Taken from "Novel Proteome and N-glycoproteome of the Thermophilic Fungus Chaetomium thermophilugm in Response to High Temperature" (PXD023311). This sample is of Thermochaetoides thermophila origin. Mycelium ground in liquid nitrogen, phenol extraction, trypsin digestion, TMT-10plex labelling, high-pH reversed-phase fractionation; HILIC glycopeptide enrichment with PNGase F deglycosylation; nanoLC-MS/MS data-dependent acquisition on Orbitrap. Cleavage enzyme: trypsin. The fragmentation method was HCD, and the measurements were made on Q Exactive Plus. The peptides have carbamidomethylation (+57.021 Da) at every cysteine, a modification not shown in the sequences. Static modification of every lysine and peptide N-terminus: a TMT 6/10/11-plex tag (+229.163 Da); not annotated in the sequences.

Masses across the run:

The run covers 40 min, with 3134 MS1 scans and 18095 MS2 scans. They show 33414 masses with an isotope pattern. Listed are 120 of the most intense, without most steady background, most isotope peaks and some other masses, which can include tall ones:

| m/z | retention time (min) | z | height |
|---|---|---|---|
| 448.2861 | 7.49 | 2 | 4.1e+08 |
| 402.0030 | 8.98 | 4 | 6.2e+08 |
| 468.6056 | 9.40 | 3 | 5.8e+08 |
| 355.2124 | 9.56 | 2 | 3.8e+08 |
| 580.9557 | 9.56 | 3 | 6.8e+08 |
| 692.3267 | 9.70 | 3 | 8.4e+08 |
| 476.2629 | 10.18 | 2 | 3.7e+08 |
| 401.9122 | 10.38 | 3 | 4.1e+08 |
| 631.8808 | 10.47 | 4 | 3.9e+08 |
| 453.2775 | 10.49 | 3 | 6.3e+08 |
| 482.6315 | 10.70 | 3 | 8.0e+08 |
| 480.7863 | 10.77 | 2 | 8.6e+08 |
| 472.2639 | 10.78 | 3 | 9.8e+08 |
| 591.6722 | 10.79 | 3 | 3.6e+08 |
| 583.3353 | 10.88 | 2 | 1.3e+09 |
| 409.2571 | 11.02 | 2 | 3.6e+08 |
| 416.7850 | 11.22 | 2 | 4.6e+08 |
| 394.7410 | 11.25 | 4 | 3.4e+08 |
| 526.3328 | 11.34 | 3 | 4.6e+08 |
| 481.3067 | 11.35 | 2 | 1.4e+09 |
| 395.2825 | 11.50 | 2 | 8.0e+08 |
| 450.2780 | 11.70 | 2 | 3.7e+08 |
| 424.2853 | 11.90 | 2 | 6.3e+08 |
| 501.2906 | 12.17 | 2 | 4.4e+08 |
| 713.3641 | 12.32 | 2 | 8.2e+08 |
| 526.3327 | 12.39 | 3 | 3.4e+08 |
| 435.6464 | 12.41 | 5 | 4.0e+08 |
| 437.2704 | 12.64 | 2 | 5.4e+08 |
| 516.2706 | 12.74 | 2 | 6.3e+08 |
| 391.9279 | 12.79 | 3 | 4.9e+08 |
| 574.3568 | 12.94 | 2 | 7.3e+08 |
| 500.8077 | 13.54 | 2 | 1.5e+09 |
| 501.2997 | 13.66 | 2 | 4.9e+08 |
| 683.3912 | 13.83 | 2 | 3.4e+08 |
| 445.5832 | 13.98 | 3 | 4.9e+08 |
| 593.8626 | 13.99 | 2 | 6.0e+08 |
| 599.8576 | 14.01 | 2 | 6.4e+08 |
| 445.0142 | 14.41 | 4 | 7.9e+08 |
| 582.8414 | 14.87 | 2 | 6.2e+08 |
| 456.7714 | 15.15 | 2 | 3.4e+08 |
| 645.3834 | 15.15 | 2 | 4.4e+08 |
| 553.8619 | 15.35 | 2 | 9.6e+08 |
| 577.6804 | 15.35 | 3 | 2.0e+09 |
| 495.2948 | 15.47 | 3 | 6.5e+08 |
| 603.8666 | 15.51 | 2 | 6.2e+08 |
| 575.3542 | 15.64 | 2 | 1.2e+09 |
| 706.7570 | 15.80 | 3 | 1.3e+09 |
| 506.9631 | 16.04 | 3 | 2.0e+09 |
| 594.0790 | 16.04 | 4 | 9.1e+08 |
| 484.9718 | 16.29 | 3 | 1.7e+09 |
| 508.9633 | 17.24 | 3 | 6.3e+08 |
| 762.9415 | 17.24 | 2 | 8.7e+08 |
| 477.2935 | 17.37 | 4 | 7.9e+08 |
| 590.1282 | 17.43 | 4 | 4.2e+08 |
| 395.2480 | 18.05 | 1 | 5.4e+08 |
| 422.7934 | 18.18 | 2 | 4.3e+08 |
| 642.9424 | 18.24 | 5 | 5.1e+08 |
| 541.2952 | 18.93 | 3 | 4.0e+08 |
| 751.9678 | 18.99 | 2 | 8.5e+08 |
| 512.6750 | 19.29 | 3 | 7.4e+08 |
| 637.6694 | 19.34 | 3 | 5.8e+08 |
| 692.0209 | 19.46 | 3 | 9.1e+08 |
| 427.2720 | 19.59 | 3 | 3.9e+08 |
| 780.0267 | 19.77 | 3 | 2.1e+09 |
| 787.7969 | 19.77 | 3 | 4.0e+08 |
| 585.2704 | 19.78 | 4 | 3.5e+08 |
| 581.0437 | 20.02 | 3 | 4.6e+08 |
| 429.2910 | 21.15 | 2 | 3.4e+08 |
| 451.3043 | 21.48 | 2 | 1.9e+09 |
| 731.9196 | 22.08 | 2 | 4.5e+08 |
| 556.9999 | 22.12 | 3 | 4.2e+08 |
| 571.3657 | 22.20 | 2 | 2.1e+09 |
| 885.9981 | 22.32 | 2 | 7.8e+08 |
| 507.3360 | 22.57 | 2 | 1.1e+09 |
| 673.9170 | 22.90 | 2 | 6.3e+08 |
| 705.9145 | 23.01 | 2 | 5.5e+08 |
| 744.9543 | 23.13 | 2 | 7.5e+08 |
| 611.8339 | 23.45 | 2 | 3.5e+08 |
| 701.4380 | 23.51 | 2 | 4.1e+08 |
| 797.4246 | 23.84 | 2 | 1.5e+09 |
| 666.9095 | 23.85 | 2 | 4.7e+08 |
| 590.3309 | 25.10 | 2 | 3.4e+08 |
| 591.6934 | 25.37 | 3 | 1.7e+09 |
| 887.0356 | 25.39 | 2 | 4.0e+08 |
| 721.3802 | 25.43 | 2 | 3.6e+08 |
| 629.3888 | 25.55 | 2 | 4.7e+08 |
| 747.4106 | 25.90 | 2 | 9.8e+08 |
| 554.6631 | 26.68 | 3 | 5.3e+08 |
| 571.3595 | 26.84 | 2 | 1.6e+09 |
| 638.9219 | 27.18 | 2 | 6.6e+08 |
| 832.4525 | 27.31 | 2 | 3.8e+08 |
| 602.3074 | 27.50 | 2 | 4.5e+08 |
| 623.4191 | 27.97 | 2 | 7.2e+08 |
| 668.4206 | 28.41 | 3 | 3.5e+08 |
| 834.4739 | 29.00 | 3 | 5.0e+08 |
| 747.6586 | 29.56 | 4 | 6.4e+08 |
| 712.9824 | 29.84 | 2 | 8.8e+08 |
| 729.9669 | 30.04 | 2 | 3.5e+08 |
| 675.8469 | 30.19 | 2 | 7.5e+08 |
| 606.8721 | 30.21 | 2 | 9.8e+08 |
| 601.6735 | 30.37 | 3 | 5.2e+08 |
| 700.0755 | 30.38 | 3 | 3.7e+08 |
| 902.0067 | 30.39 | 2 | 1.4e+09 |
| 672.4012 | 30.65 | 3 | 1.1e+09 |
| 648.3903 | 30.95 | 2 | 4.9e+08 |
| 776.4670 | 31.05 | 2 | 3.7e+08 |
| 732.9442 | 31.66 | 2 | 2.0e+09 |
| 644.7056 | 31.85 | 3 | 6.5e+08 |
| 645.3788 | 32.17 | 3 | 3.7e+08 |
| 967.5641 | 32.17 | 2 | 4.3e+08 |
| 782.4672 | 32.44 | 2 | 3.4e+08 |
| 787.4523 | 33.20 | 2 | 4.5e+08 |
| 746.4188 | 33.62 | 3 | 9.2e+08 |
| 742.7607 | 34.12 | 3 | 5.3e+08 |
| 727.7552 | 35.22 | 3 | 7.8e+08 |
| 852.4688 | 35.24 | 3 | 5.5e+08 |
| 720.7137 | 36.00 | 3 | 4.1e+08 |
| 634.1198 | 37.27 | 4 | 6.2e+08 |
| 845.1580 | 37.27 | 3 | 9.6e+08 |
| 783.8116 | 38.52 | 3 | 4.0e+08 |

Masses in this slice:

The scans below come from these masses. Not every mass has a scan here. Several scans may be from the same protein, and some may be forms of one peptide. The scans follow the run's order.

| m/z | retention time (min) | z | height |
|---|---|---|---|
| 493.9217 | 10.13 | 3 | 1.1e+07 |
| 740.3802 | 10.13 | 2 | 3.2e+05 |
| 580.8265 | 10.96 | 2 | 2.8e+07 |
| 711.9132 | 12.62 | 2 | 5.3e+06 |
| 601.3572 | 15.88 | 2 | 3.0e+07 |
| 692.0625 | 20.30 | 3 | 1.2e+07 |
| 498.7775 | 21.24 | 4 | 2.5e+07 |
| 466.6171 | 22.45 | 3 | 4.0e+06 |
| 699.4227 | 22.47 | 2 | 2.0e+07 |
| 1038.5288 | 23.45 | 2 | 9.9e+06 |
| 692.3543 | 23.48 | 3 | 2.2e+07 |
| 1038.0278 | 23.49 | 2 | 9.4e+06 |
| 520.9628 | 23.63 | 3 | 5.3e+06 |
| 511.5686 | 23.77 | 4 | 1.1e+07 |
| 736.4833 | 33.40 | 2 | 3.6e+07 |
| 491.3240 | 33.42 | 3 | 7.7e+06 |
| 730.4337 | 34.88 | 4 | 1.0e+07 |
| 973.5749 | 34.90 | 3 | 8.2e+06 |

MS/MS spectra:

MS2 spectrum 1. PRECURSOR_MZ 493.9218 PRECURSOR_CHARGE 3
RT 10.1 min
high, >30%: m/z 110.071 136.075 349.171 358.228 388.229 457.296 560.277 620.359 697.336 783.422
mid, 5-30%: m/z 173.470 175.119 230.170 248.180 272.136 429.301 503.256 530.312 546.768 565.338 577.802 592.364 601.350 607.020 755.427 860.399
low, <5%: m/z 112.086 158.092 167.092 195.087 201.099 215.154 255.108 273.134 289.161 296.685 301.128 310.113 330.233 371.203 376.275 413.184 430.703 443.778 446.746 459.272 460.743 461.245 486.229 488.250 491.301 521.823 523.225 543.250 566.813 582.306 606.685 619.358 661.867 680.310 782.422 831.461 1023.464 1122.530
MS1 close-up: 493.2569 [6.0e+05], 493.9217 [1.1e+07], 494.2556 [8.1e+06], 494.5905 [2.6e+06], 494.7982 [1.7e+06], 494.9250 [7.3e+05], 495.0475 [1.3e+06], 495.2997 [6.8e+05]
Identified fragments:
110.07 imm(H)
112.09 imm(R-17)
136.08 imm(Y)
158.09 y1-17
167.09 int(HG-28)
175.12 y1
195.09 int(HG)
230.17 intact tag
272.14 y2-17
273.13 int(YH-28)
289.16 y2
301.13 int(YH)
310.11 int(HGD)
330.23 a1
349.17 y6^2
358.23 b1
371.20 y3-17
388.23 y3
429.30 a2
430.70 y7^2
457.30 b2
460.74 b5^2
461.25 b5^2 isotope
486.23 y4-17
488.25 p-17^3
503.26 y4
543.25 y5-17
546.77 b7^2
560.28 y5
592.36 a3
620.36 b3
680.31 y6-17
697.34 y6
755.43 a4
783.42 b4
860.40 y7
1023.46 y8
1122.53 y9
Matches:
1. QVYYHGDVNR | firm, 99%
Source protein: Uncharacterized protein (CTHT_0019620, G0S346, Chaetomium thermophilum)

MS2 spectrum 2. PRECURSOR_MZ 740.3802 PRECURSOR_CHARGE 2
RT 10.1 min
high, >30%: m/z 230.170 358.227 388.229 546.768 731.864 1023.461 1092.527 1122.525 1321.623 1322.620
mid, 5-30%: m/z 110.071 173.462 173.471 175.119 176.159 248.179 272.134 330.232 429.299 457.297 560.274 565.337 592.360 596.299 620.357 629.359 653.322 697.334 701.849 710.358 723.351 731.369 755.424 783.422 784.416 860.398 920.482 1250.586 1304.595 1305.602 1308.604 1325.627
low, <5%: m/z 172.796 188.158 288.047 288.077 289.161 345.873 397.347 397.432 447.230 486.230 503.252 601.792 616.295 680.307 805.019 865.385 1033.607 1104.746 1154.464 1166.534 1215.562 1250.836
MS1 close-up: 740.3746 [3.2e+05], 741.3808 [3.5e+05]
The same neutral mass as scan 1, at another charge and at about the same time. The peaks in common include that scan's y2, y3, y4, y5, y6, y7, y8 and y9.
Identified fragments:
110.07 imm(H)
175.12 y1
230.17 intact tag
272.13 y2-17
289.16 y2
330.23 a1
358.23 b1
388.23 y3
429.30 a2
457.30 b2
486.23 y4-17
503.25 y4
546.77 b7^2
560.27 y5
592.36 a3
596.30 b8^2
620.36 b3
653.32 b9^2
680.31 y6-17
697.33 y6
731.37 p-18^2
731.86 p-17^2
755.42 a4
783.42 b4
860.40 y7
920.48 b5
1023.46 y8
1092.53 b7
1122.53 y9
Matches:
1. QVYYHGDVNR | firm, 99%
Source protein: Uncharacterized protein (CTHT_0019620, G0S346, Chaetomium thermophilum)

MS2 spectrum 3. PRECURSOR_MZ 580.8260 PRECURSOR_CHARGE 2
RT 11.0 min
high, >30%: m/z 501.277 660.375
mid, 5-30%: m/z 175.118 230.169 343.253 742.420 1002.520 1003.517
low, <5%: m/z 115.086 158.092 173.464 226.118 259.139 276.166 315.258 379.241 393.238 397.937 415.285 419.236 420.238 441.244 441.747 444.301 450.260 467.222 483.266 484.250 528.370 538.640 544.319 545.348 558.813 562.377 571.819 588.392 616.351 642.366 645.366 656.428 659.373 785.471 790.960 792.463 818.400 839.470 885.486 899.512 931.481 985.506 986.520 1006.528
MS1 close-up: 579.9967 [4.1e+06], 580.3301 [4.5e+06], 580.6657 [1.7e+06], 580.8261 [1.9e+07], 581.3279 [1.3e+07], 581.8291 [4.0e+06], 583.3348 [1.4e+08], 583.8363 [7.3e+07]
Identified fragments:
158.09 y1-17
175.12 y1
226.12 int(PQ)
230.17 intact tag
259.14 y2-17
276.17 y2
315.26 a1
343.25 b1
444.30 b2
483.27 y4-18
484.25 y4-17
501.28 y4
545.35 b3
571.82 p-18^2
642.37 b4-18
660.38 b4
818.40 y7
885.49 b6
Matches:
1. LTTDPQTR | firm, 99%
Source protein: Uncharacterized protein (CTHT_0019620, G0S346, Chaetomium thermophilum)

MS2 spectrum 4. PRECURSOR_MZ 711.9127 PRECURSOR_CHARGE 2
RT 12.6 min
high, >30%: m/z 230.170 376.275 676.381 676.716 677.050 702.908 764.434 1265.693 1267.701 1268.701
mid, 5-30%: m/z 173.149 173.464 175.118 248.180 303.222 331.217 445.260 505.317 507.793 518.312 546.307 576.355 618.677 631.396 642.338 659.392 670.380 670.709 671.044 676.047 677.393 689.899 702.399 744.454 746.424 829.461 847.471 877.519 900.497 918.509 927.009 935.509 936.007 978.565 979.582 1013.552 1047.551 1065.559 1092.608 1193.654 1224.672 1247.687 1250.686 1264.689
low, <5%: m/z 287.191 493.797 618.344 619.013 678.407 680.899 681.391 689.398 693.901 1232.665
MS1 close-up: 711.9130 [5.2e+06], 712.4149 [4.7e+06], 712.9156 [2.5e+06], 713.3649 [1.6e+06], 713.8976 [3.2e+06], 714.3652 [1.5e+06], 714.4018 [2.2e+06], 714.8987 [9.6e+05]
Identified fragments:
230.17 intact tag
303.22 a1
331.22 b1
376.28 y1
445.26 b2
505.32 y2
518.31 a3
546.31 b3
576.36 y3
631.40 a4
659.39 b4
702.91 p-18^2
746.42 b5
764.43 y5
829.46 b6-18
847.47 b6
877.52 y6
900.50 b7-18
918.51 b7
978.57 y7
1047.55 b8
1092.61 y8
Matches:
1. TNTLSTAEK | firm, 99%
Source protein: Translation initiation factor (CTHT_0065560, G0SG98, Chaetomium thermophilum)

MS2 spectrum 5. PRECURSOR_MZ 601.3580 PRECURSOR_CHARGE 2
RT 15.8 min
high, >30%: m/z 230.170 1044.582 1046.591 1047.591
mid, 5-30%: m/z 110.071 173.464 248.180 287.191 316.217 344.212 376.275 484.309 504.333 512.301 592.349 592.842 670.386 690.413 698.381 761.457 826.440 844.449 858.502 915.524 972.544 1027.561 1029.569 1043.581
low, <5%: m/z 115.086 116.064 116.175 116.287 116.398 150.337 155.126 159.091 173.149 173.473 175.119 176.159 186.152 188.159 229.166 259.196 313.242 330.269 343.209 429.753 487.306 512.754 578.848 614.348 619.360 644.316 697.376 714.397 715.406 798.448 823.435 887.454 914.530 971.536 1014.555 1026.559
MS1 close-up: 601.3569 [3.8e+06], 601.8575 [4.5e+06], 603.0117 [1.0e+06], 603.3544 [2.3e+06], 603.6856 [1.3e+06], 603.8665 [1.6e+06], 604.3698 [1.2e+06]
Identified fragments:
159.09 imm(W)
230.17 intact tag
259.20 a1
287.19 b1
316.22 a2
344.21 b2
376.28 y1
429.75 y5^2
484.31 a4
487.31 y2-17
504.33 y2
512.30 b4
592.35 p-18^2
592.84 p-17^2
670.39 a5
690.41 y3
698.38 b5
761.46 y4
798.45 a6
826.44 b6
858.50 y5
915.52 y6
Matches:
1. GGPAWQK | firm, 99%
Source protein: Chitin synthase (CTHT_0051660, G0SDG1, Chaetomium thermophilum)

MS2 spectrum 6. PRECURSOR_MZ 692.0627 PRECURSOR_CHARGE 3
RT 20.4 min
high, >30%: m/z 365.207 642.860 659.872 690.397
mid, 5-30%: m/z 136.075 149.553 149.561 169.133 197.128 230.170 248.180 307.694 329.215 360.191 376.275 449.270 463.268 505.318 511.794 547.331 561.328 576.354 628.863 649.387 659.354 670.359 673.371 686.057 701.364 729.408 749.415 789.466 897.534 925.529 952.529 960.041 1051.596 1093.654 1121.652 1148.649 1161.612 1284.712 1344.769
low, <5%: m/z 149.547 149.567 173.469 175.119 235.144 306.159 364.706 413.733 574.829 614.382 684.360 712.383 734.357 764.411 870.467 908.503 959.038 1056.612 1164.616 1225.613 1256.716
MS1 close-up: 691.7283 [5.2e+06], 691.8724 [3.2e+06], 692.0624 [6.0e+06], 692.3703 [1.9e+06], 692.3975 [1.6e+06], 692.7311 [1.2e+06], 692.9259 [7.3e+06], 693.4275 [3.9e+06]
Identified fragments:
136.08 imm(Y)
169.13 int(PV-28)
197.13 int(PV)
230.17 intact tag
307.69 b3^2
360.19 int(PVY)
365.21 b4^2
376.28 y1
413.73 b5^2
463.27 b6^2
505.32 y2
511.79 b7^2
561.33 b8^2
574.83 y8^2
576.35 y3
614.38 b3
642.86 b9^2
673.37 y4-17
686.06 p-17^3
690.40 y4
712.38 b4-17
729.41 b4
749.42 b11^2
789.47 y5
897.53 a6
908.50 b6-17
925.53 b6
952.53 y6
1051.60 y7
1093.65 a8
1121.65 b8
1148.65 y8
1256.72 a9
1284.71 b9
1344.77 y10
Matches:
1. LRDDPVPVYVNAEK with an M+1 precursor | firm, 99%
Source protein: Peptidase S33 tripeptidyl aminopeptidase-like C-terminal domain-containing protein (CTHT_0019240, G0S310, Chaetomium thermophilum)

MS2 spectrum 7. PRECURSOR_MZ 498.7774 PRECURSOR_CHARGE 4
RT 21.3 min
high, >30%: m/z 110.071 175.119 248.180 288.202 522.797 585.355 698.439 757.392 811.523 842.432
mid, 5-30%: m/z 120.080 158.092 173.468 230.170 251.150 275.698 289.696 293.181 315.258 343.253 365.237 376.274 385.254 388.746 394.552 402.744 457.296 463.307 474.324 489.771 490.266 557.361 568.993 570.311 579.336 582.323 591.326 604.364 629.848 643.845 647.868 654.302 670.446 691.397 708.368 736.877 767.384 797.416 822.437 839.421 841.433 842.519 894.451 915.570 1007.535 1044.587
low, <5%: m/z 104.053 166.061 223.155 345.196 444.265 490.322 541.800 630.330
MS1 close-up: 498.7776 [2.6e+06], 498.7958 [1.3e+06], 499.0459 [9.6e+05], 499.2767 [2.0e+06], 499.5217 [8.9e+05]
Identified fragments: none
Matches: no reliable match

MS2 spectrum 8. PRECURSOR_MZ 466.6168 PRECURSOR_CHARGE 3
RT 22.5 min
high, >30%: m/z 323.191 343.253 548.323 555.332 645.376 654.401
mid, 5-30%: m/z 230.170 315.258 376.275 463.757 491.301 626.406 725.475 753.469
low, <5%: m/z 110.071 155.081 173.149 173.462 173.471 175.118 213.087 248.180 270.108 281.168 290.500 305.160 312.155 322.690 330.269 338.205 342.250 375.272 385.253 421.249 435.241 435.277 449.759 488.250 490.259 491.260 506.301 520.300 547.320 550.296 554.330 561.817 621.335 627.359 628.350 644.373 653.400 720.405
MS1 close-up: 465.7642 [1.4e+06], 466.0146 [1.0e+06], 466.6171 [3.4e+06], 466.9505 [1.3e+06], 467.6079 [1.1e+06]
Identified fragments:
155.08 int(PG)
213.09 int(PD)
230.17 intact tag
270.11 int(PGD)
312.16 int(PDV)
315.26 a1
323.19 y4^2
343.25 b1
376.28 y1
491.30 y2
548.32 y3
555.33 b3
626.41 a4
627.36 y4-18
628.35 y4-17
645.38 y4
654.40 b4
725.48 a5
753.47 b5
Matches:
1. IPDVVPGDK | firm, 99%
Source protein: GH16 domain-containing protein (CTHT_0023010, G0S4P0, Chaetomium thermophilum)

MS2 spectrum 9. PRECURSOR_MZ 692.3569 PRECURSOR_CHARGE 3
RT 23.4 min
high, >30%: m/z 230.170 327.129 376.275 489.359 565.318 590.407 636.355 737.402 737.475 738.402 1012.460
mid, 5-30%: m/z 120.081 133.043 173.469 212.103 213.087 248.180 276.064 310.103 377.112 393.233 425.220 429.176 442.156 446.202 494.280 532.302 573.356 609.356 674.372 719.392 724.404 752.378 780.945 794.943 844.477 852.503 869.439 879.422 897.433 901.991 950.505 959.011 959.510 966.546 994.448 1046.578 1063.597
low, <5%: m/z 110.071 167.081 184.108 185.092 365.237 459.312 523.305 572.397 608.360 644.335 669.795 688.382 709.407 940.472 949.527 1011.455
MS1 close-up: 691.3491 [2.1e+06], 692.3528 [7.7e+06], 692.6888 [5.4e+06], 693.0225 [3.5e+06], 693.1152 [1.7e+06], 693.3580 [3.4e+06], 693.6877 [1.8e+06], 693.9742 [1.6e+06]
Identified fragments:
120.08 imm(F)
133.04 imm(C(cam))
184.11 int(PN-28)
185.09 int(DP-28)
212.10 int(PN)
213.09 int(DP)
230.17 intact tag
276.06 int(CD)
327.13 int(DPN)
365.24 a1
376.28 y1
377.11 int(TCD)
393.23 b1
442.16 int(DPND)
489.36 y2
494.28 b2
532.30 y7^2
565.32 b3
572.40 y3-18
590.41 y3
608.36 a4
636.36 b4
709.41 a5
719.39 b5-18
737.40 b5
737.48 y4
852.50 y5
869.44 a6
879.42 b6-18
897.43 b6
966.55 y6
994.45 b7-18
1012.46 b7
1046.58 y7-17
1063.60 y7
Matches:
1. YTAATCDPNDFTLK | firm, 99%
Source protein: Chitin synthase (CTHT_0051660, G0SDG1, Chaetomium thermophilum)

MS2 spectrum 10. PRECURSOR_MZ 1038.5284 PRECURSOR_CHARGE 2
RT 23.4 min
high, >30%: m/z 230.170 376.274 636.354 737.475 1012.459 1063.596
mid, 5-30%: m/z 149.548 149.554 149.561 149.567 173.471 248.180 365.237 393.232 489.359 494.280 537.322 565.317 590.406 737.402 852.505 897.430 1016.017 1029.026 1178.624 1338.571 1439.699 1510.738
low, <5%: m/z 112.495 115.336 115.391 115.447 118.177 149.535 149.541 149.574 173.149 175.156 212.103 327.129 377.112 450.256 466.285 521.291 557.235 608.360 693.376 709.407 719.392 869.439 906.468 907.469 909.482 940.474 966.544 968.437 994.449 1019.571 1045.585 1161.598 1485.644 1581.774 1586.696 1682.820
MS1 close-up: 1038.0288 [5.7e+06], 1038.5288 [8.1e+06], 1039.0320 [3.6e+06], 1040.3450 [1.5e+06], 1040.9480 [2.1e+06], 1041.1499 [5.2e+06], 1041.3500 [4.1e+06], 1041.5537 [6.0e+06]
Identified fragments:
212.10 int(PN)
230.17 intact tag
327.13 int(DPN)
365.24 a1
376.27 y1
377.11 int(TCD)
393.23 b1
466.29 a2
489.36 y2
494.28 b2
537.32 a3
565.32 b3
590.41 y3
608.36 a4
636.35 b4
709.41 a5
719.39 b5-18
737.40 b5
737.48 y4
852.51 y5
869.44 a6
897.43 b6
966.54 y6
994.45 b7-18
1012.46 b7
1029.03 p-18^2
1045.59 y7-18
1063.60 y7
1161.60 y8-17
1178.62 y8
1338.57 b10
1439.70 y10
1485.64 b11
1510.74 y11
1581.77 y12
1586.70 b12
1682.82 y13
Matches:
1. YTAATCDPNDFTLK with an M+1 precursor | firm, 99%
Source protein: Chitin synthase (CTHT_0051660, G0SDG1, Chaetomium thermophilum)

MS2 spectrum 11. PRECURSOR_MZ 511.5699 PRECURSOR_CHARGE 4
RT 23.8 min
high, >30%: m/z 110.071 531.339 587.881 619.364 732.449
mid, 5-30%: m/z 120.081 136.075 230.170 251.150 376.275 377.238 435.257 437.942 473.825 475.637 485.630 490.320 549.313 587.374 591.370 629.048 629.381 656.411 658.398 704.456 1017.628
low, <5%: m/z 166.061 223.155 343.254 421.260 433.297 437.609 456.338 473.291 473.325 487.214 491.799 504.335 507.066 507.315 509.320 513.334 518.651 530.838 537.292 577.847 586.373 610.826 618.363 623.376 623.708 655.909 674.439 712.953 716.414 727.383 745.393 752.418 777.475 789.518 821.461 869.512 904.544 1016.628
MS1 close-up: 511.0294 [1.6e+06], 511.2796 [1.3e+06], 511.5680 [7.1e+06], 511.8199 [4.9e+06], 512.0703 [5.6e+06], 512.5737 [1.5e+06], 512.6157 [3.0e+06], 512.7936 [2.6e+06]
Identified fragments:
110.07 imm(H)
120.08 imm(F)
223.16 int(IH-28)
230.17 intact tag
251.15 int(IH)
376.28 y1
377.24 b1
435.26 b5^2
437.94 y7^3
473.29 y2-17
473.83 y4^2
475.64 y8^3
485.63 b8^3
490.32 b2
491.80 b6^2
507.07 p-18^4
507.32 p-17^4
518.65 b9^3
531.34 y5^2
549.31 b7^2
586.37 int(LDK)
587.88 y6^2
591.37 a3
619.36 b3
656.41 y7^2
704.46 a4
712.95 y8^2
732.45 b4
777.48 b9^2
869.51 b5
Matches:
1. FIEIHLDKVNK | firm, 99%
Source protein: Nuclear movement protein nudC (CTHT_0060780, G0SF47, Chaetomium thermophilum)

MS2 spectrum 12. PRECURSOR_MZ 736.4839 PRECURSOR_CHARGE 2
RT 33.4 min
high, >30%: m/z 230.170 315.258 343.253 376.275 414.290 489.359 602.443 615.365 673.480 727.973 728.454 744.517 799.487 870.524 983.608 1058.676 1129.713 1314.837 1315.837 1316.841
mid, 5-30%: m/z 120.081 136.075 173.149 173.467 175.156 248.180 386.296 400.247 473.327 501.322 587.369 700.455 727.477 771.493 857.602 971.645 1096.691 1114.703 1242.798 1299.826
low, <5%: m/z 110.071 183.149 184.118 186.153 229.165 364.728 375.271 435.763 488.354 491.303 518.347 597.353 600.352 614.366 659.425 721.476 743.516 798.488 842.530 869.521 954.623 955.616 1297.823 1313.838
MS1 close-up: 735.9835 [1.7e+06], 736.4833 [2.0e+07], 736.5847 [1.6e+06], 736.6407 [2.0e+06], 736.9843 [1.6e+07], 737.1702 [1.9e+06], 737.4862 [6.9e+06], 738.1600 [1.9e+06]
Identified fragments:
230.17 intact tag
315.26 a1
343.25 b1
376.28 y1
386.30 a2
414.29 b2
473.33 a3
489.36 y2
501.32 b3
587.37 a4
597.35 b4-18
602.44 y3
615.37 b4
673.48 y4
700.46 a5
727.48 p-18^2
727.97 p-17^2
728.45 b5
744.52 y5
771.49 a6
799.49 b6
842.53 a7
857.60 y6
870.52 b7
954.62 y7-17
955.62 a8
971.65 y7
983.61 b8
1058.68 y8
1096.69 b9
1129.71 y9
Matches:
1. LASNLAALLK | firm, 99%
Source protein: Peptidase S33 tripeptidyl aminopeptidase-like C-terminal domain-containing protein (CTHT_0019240, G0S310, Chaetomium thermophilum)

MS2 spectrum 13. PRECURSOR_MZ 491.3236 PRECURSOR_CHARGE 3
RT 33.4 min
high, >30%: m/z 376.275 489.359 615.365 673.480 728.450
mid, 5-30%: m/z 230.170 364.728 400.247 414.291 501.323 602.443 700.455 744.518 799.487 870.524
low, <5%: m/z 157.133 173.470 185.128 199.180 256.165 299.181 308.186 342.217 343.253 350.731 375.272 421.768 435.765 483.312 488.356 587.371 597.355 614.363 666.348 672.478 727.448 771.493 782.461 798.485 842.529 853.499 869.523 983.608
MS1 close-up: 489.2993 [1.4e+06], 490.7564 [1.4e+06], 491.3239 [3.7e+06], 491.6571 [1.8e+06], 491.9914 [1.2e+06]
The same neutral mass as scan 12, at another charge and at about the same time. Shared peaks include that scan's b6, b7, b8, y1, y2, y3, y4 and y5.
Identified fragments:
157.13 int(LA-28)
185.13 int(LA)
230.17 intact tag
256.17 int(LAA)
343.25 b1
376.28 y1
414.29 b2
483.31 b3-18
489.36 y2
501.32 b3
587.37 a4
597.36 b4-18
602.44 y3
615.37 b4
673.48 y4
700.46 a5
728.45 b5
744.52 y5
771.49 a6
782.46 b6-17
799.49 b6
842.53 a7
853.50 b7-17
870.52 b7
983.61 b8
Matches:
1. LASNLAALLK | firm, 99%
Source protein: Peptidase S33 tripeptidyl aminopeptidase-like C-terminal domain-containing protein (CTHT_0019240, G0S310, Chaetomium thermophilum)

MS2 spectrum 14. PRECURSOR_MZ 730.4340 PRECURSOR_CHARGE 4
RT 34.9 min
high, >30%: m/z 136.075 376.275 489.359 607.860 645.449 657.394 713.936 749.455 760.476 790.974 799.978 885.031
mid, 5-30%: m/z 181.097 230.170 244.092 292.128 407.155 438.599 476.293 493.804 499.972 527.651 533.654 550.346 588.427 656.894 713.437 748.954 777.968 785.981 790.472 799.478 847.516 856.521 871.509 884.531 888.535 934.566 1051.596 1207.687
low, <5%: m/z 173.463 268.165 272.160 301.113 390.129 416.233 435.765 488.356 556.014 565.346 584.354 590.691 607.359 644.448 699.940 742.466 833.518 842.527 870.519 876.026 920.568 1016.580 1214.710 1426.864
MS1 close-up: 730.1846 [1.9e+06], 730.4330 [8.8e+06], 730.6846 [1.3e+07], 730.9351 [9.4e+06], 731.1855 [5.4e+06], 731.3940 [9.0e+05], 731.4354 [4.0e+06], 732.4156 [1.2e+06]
Identified fragments:
136.08 imm(Y)
230.17 intact tag
244.09 int(QD)
272.16 int(TIG)
292.13 int(YQ)
301.11 int(QDG)
376.28 y1
407.16 int(YQD)
416.23 b2
489.36 y2
493.80 b5^2
550.35 b6^2
588.43 y3
607.86 b7^2
645.45 y4
657.39 b8^2
713.94 b9^2
742.47 y5-18
749.46 b10^2
760.48 y5
790.97 b11-18^2
799.98 b11^2
847.52 b12-18^2
856.52 b12^2
871.51 y6-17
876.03 b13-18^2
885.03 b13^2
888.54 y6
934.57 b14^2
1051.60 y7
1207.69 y9
1214.71 b7
1426.86 b9
Matches:
1. ADKNVLDVLATIGVYQDGVIK | firm, 99%
Source protein: Chitin synthase (CTHT_0051660, G0SDG1, Chaetomium thermophilum)

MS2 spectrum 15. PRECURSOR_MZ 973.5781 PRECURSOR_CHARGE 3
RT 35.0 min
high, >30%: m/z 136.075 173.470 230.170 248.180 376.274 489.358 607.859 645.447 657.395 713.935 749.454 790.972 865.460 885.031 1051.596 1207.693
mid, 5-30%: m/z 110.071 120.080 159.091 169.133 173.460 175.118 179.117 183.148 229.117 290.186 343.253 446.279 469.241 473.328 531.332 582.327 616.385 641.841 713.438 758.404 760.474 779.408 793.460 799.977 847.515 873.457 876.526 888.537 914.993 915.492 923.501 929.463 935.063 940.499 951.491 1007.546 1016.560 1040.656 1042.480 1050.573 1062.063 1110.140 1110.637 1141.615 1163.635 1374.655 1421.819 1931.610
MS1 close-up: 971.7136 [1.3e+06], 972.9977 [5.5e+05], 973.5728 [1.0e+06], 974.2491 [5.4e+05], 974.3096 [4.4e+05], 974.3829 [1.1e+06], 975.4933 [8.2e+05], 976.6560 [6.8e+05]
The same neutral mass as scan 14, at another charge and at about the same time. The peaks in common include that scan's b13^2, y1, y2, y4, y5, y6, y7 and y9.
Identified fragments:
136.08 imm(Y)
229.12 int(LD)
230.17 intact tag
376.27 y1
489.36 y2
607.86 b7^2
645.45 y4
657.40 b8^2
713.94 b9^2
749.45 b10^2
760.47 y5
790.97 b11-18^2
799.98 b11^2
847.52 b12-18^2
885.03 b13^2
888.54 y6
1051.60 y7
1207.69 y9
1421.82 y11
Matches:
1. ADKNVLDVLATIGVYQDGVIK | firm, 99%
Source protein: Chitin synthase (CTHT_0051660, G0SDG1, Chaetomium thermophilum)

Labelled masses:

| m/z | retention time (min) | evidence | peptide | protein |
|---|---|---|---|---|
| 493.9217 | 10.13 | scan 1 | QVYYHGDVNR | Uncharacterized protein (G0S346) |
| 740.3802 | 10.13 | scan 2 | QVYYHGDVNR | Uncharacterized protein (G0S346) |
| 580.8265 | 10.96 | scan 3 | LTTDPQTR | Uncharacterized protein (G0S346) |
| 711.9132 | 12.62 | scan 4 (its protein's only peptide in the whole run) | TNTLSTAEK | Translation initiation factor (G0SG98) (rests on one peptide) |
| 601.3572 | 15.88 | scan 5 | GGPAWQK | Chitin synthase (G0SDG1) |
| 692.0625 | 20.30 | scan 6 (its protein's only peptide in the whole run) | LRDDPVPVYVNAEK with an M+1 precursor | Peptidase S33 tripeptidyl aminopeptidase-like C-terminal domain-containing protein (G0S310) (rests on one peptide) |
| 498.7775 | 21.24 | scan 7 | not assigned | - |
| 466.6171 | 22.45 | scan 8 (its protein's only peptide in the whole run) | IPDVVPGDK | GH16 domain-containing protein (G0S4P0) (rests on one peptide) |
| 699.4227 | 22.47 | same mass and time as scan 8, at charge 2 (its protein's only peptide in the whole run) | IPDVVPGDK | GH16 domain-containing protein (G0S4P0) (rests on one peptide) |
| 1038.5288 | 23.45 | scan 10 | YTAATCDPNDFTLK with an M+1 precursor | Chitin synthase (G0SDG1) |
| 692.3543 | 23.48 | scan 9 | YTAATCDPNDFTLK | Chitin synthase (G0SDG1) |
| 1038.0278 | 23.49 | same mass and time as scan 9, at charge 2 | YTAATCDPNDFTLK | Chitin synthase (G0SDG1) |
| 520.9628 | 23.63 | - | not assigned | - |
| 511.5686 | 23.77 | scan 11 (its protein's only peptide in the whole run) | FIEIHLDKVNK | Nuclear movement protein nudC (G0SF47) (rests on one peptide) |
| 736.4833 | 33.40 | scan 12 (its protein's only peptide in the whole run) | LASNLAALLK | Peptidase S33 tripeptidyl aminopeptidase-like C-terminal domain-containing protein (G0S310) (rests on one peptide) |
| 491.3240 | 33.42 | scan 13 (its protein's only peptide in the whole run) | LASNLAALLK | Peptidase S33 tripeptidyl aminopeptidase-like C-terminal domain-containing protein (G0S310) (rests on one peptide) |
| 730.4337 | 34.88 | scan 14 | ADKNVLDVLATIGVYQDGVIK | Chitin synthase (G0SDG1) |
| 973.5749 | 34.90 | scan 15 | ADKNVLDVLATIGVYQDGVIK | Chitin synthase (G0SDG1) |

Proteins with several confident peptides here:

- Scans 1, 2 and 3: 2 peptides of Uncharacterized protein (CTHT_0019620, G0S346, Chaetomium thermophilum). These scans cover residues 337-354 of its 569 residues.
- Scans 5, 9, 10, 14 and 15: 3 peptides of Chitin synthase (CTHT_0051660, G0SDG1, Chaetomium thermophilum). These scans cover residues 175-188, 244-250 and 263-283 of its 904 residues.
- Scans 6, 12 and 13: 2 peptides of Peptidase S33 tripeptidyl aminopeptidase-like C-terminal domain-containing protein (CTHT_0019240, G0S310, Chaetomium thermophilum). These scans cover residues 316-329 and 356-365 of its 572 residues.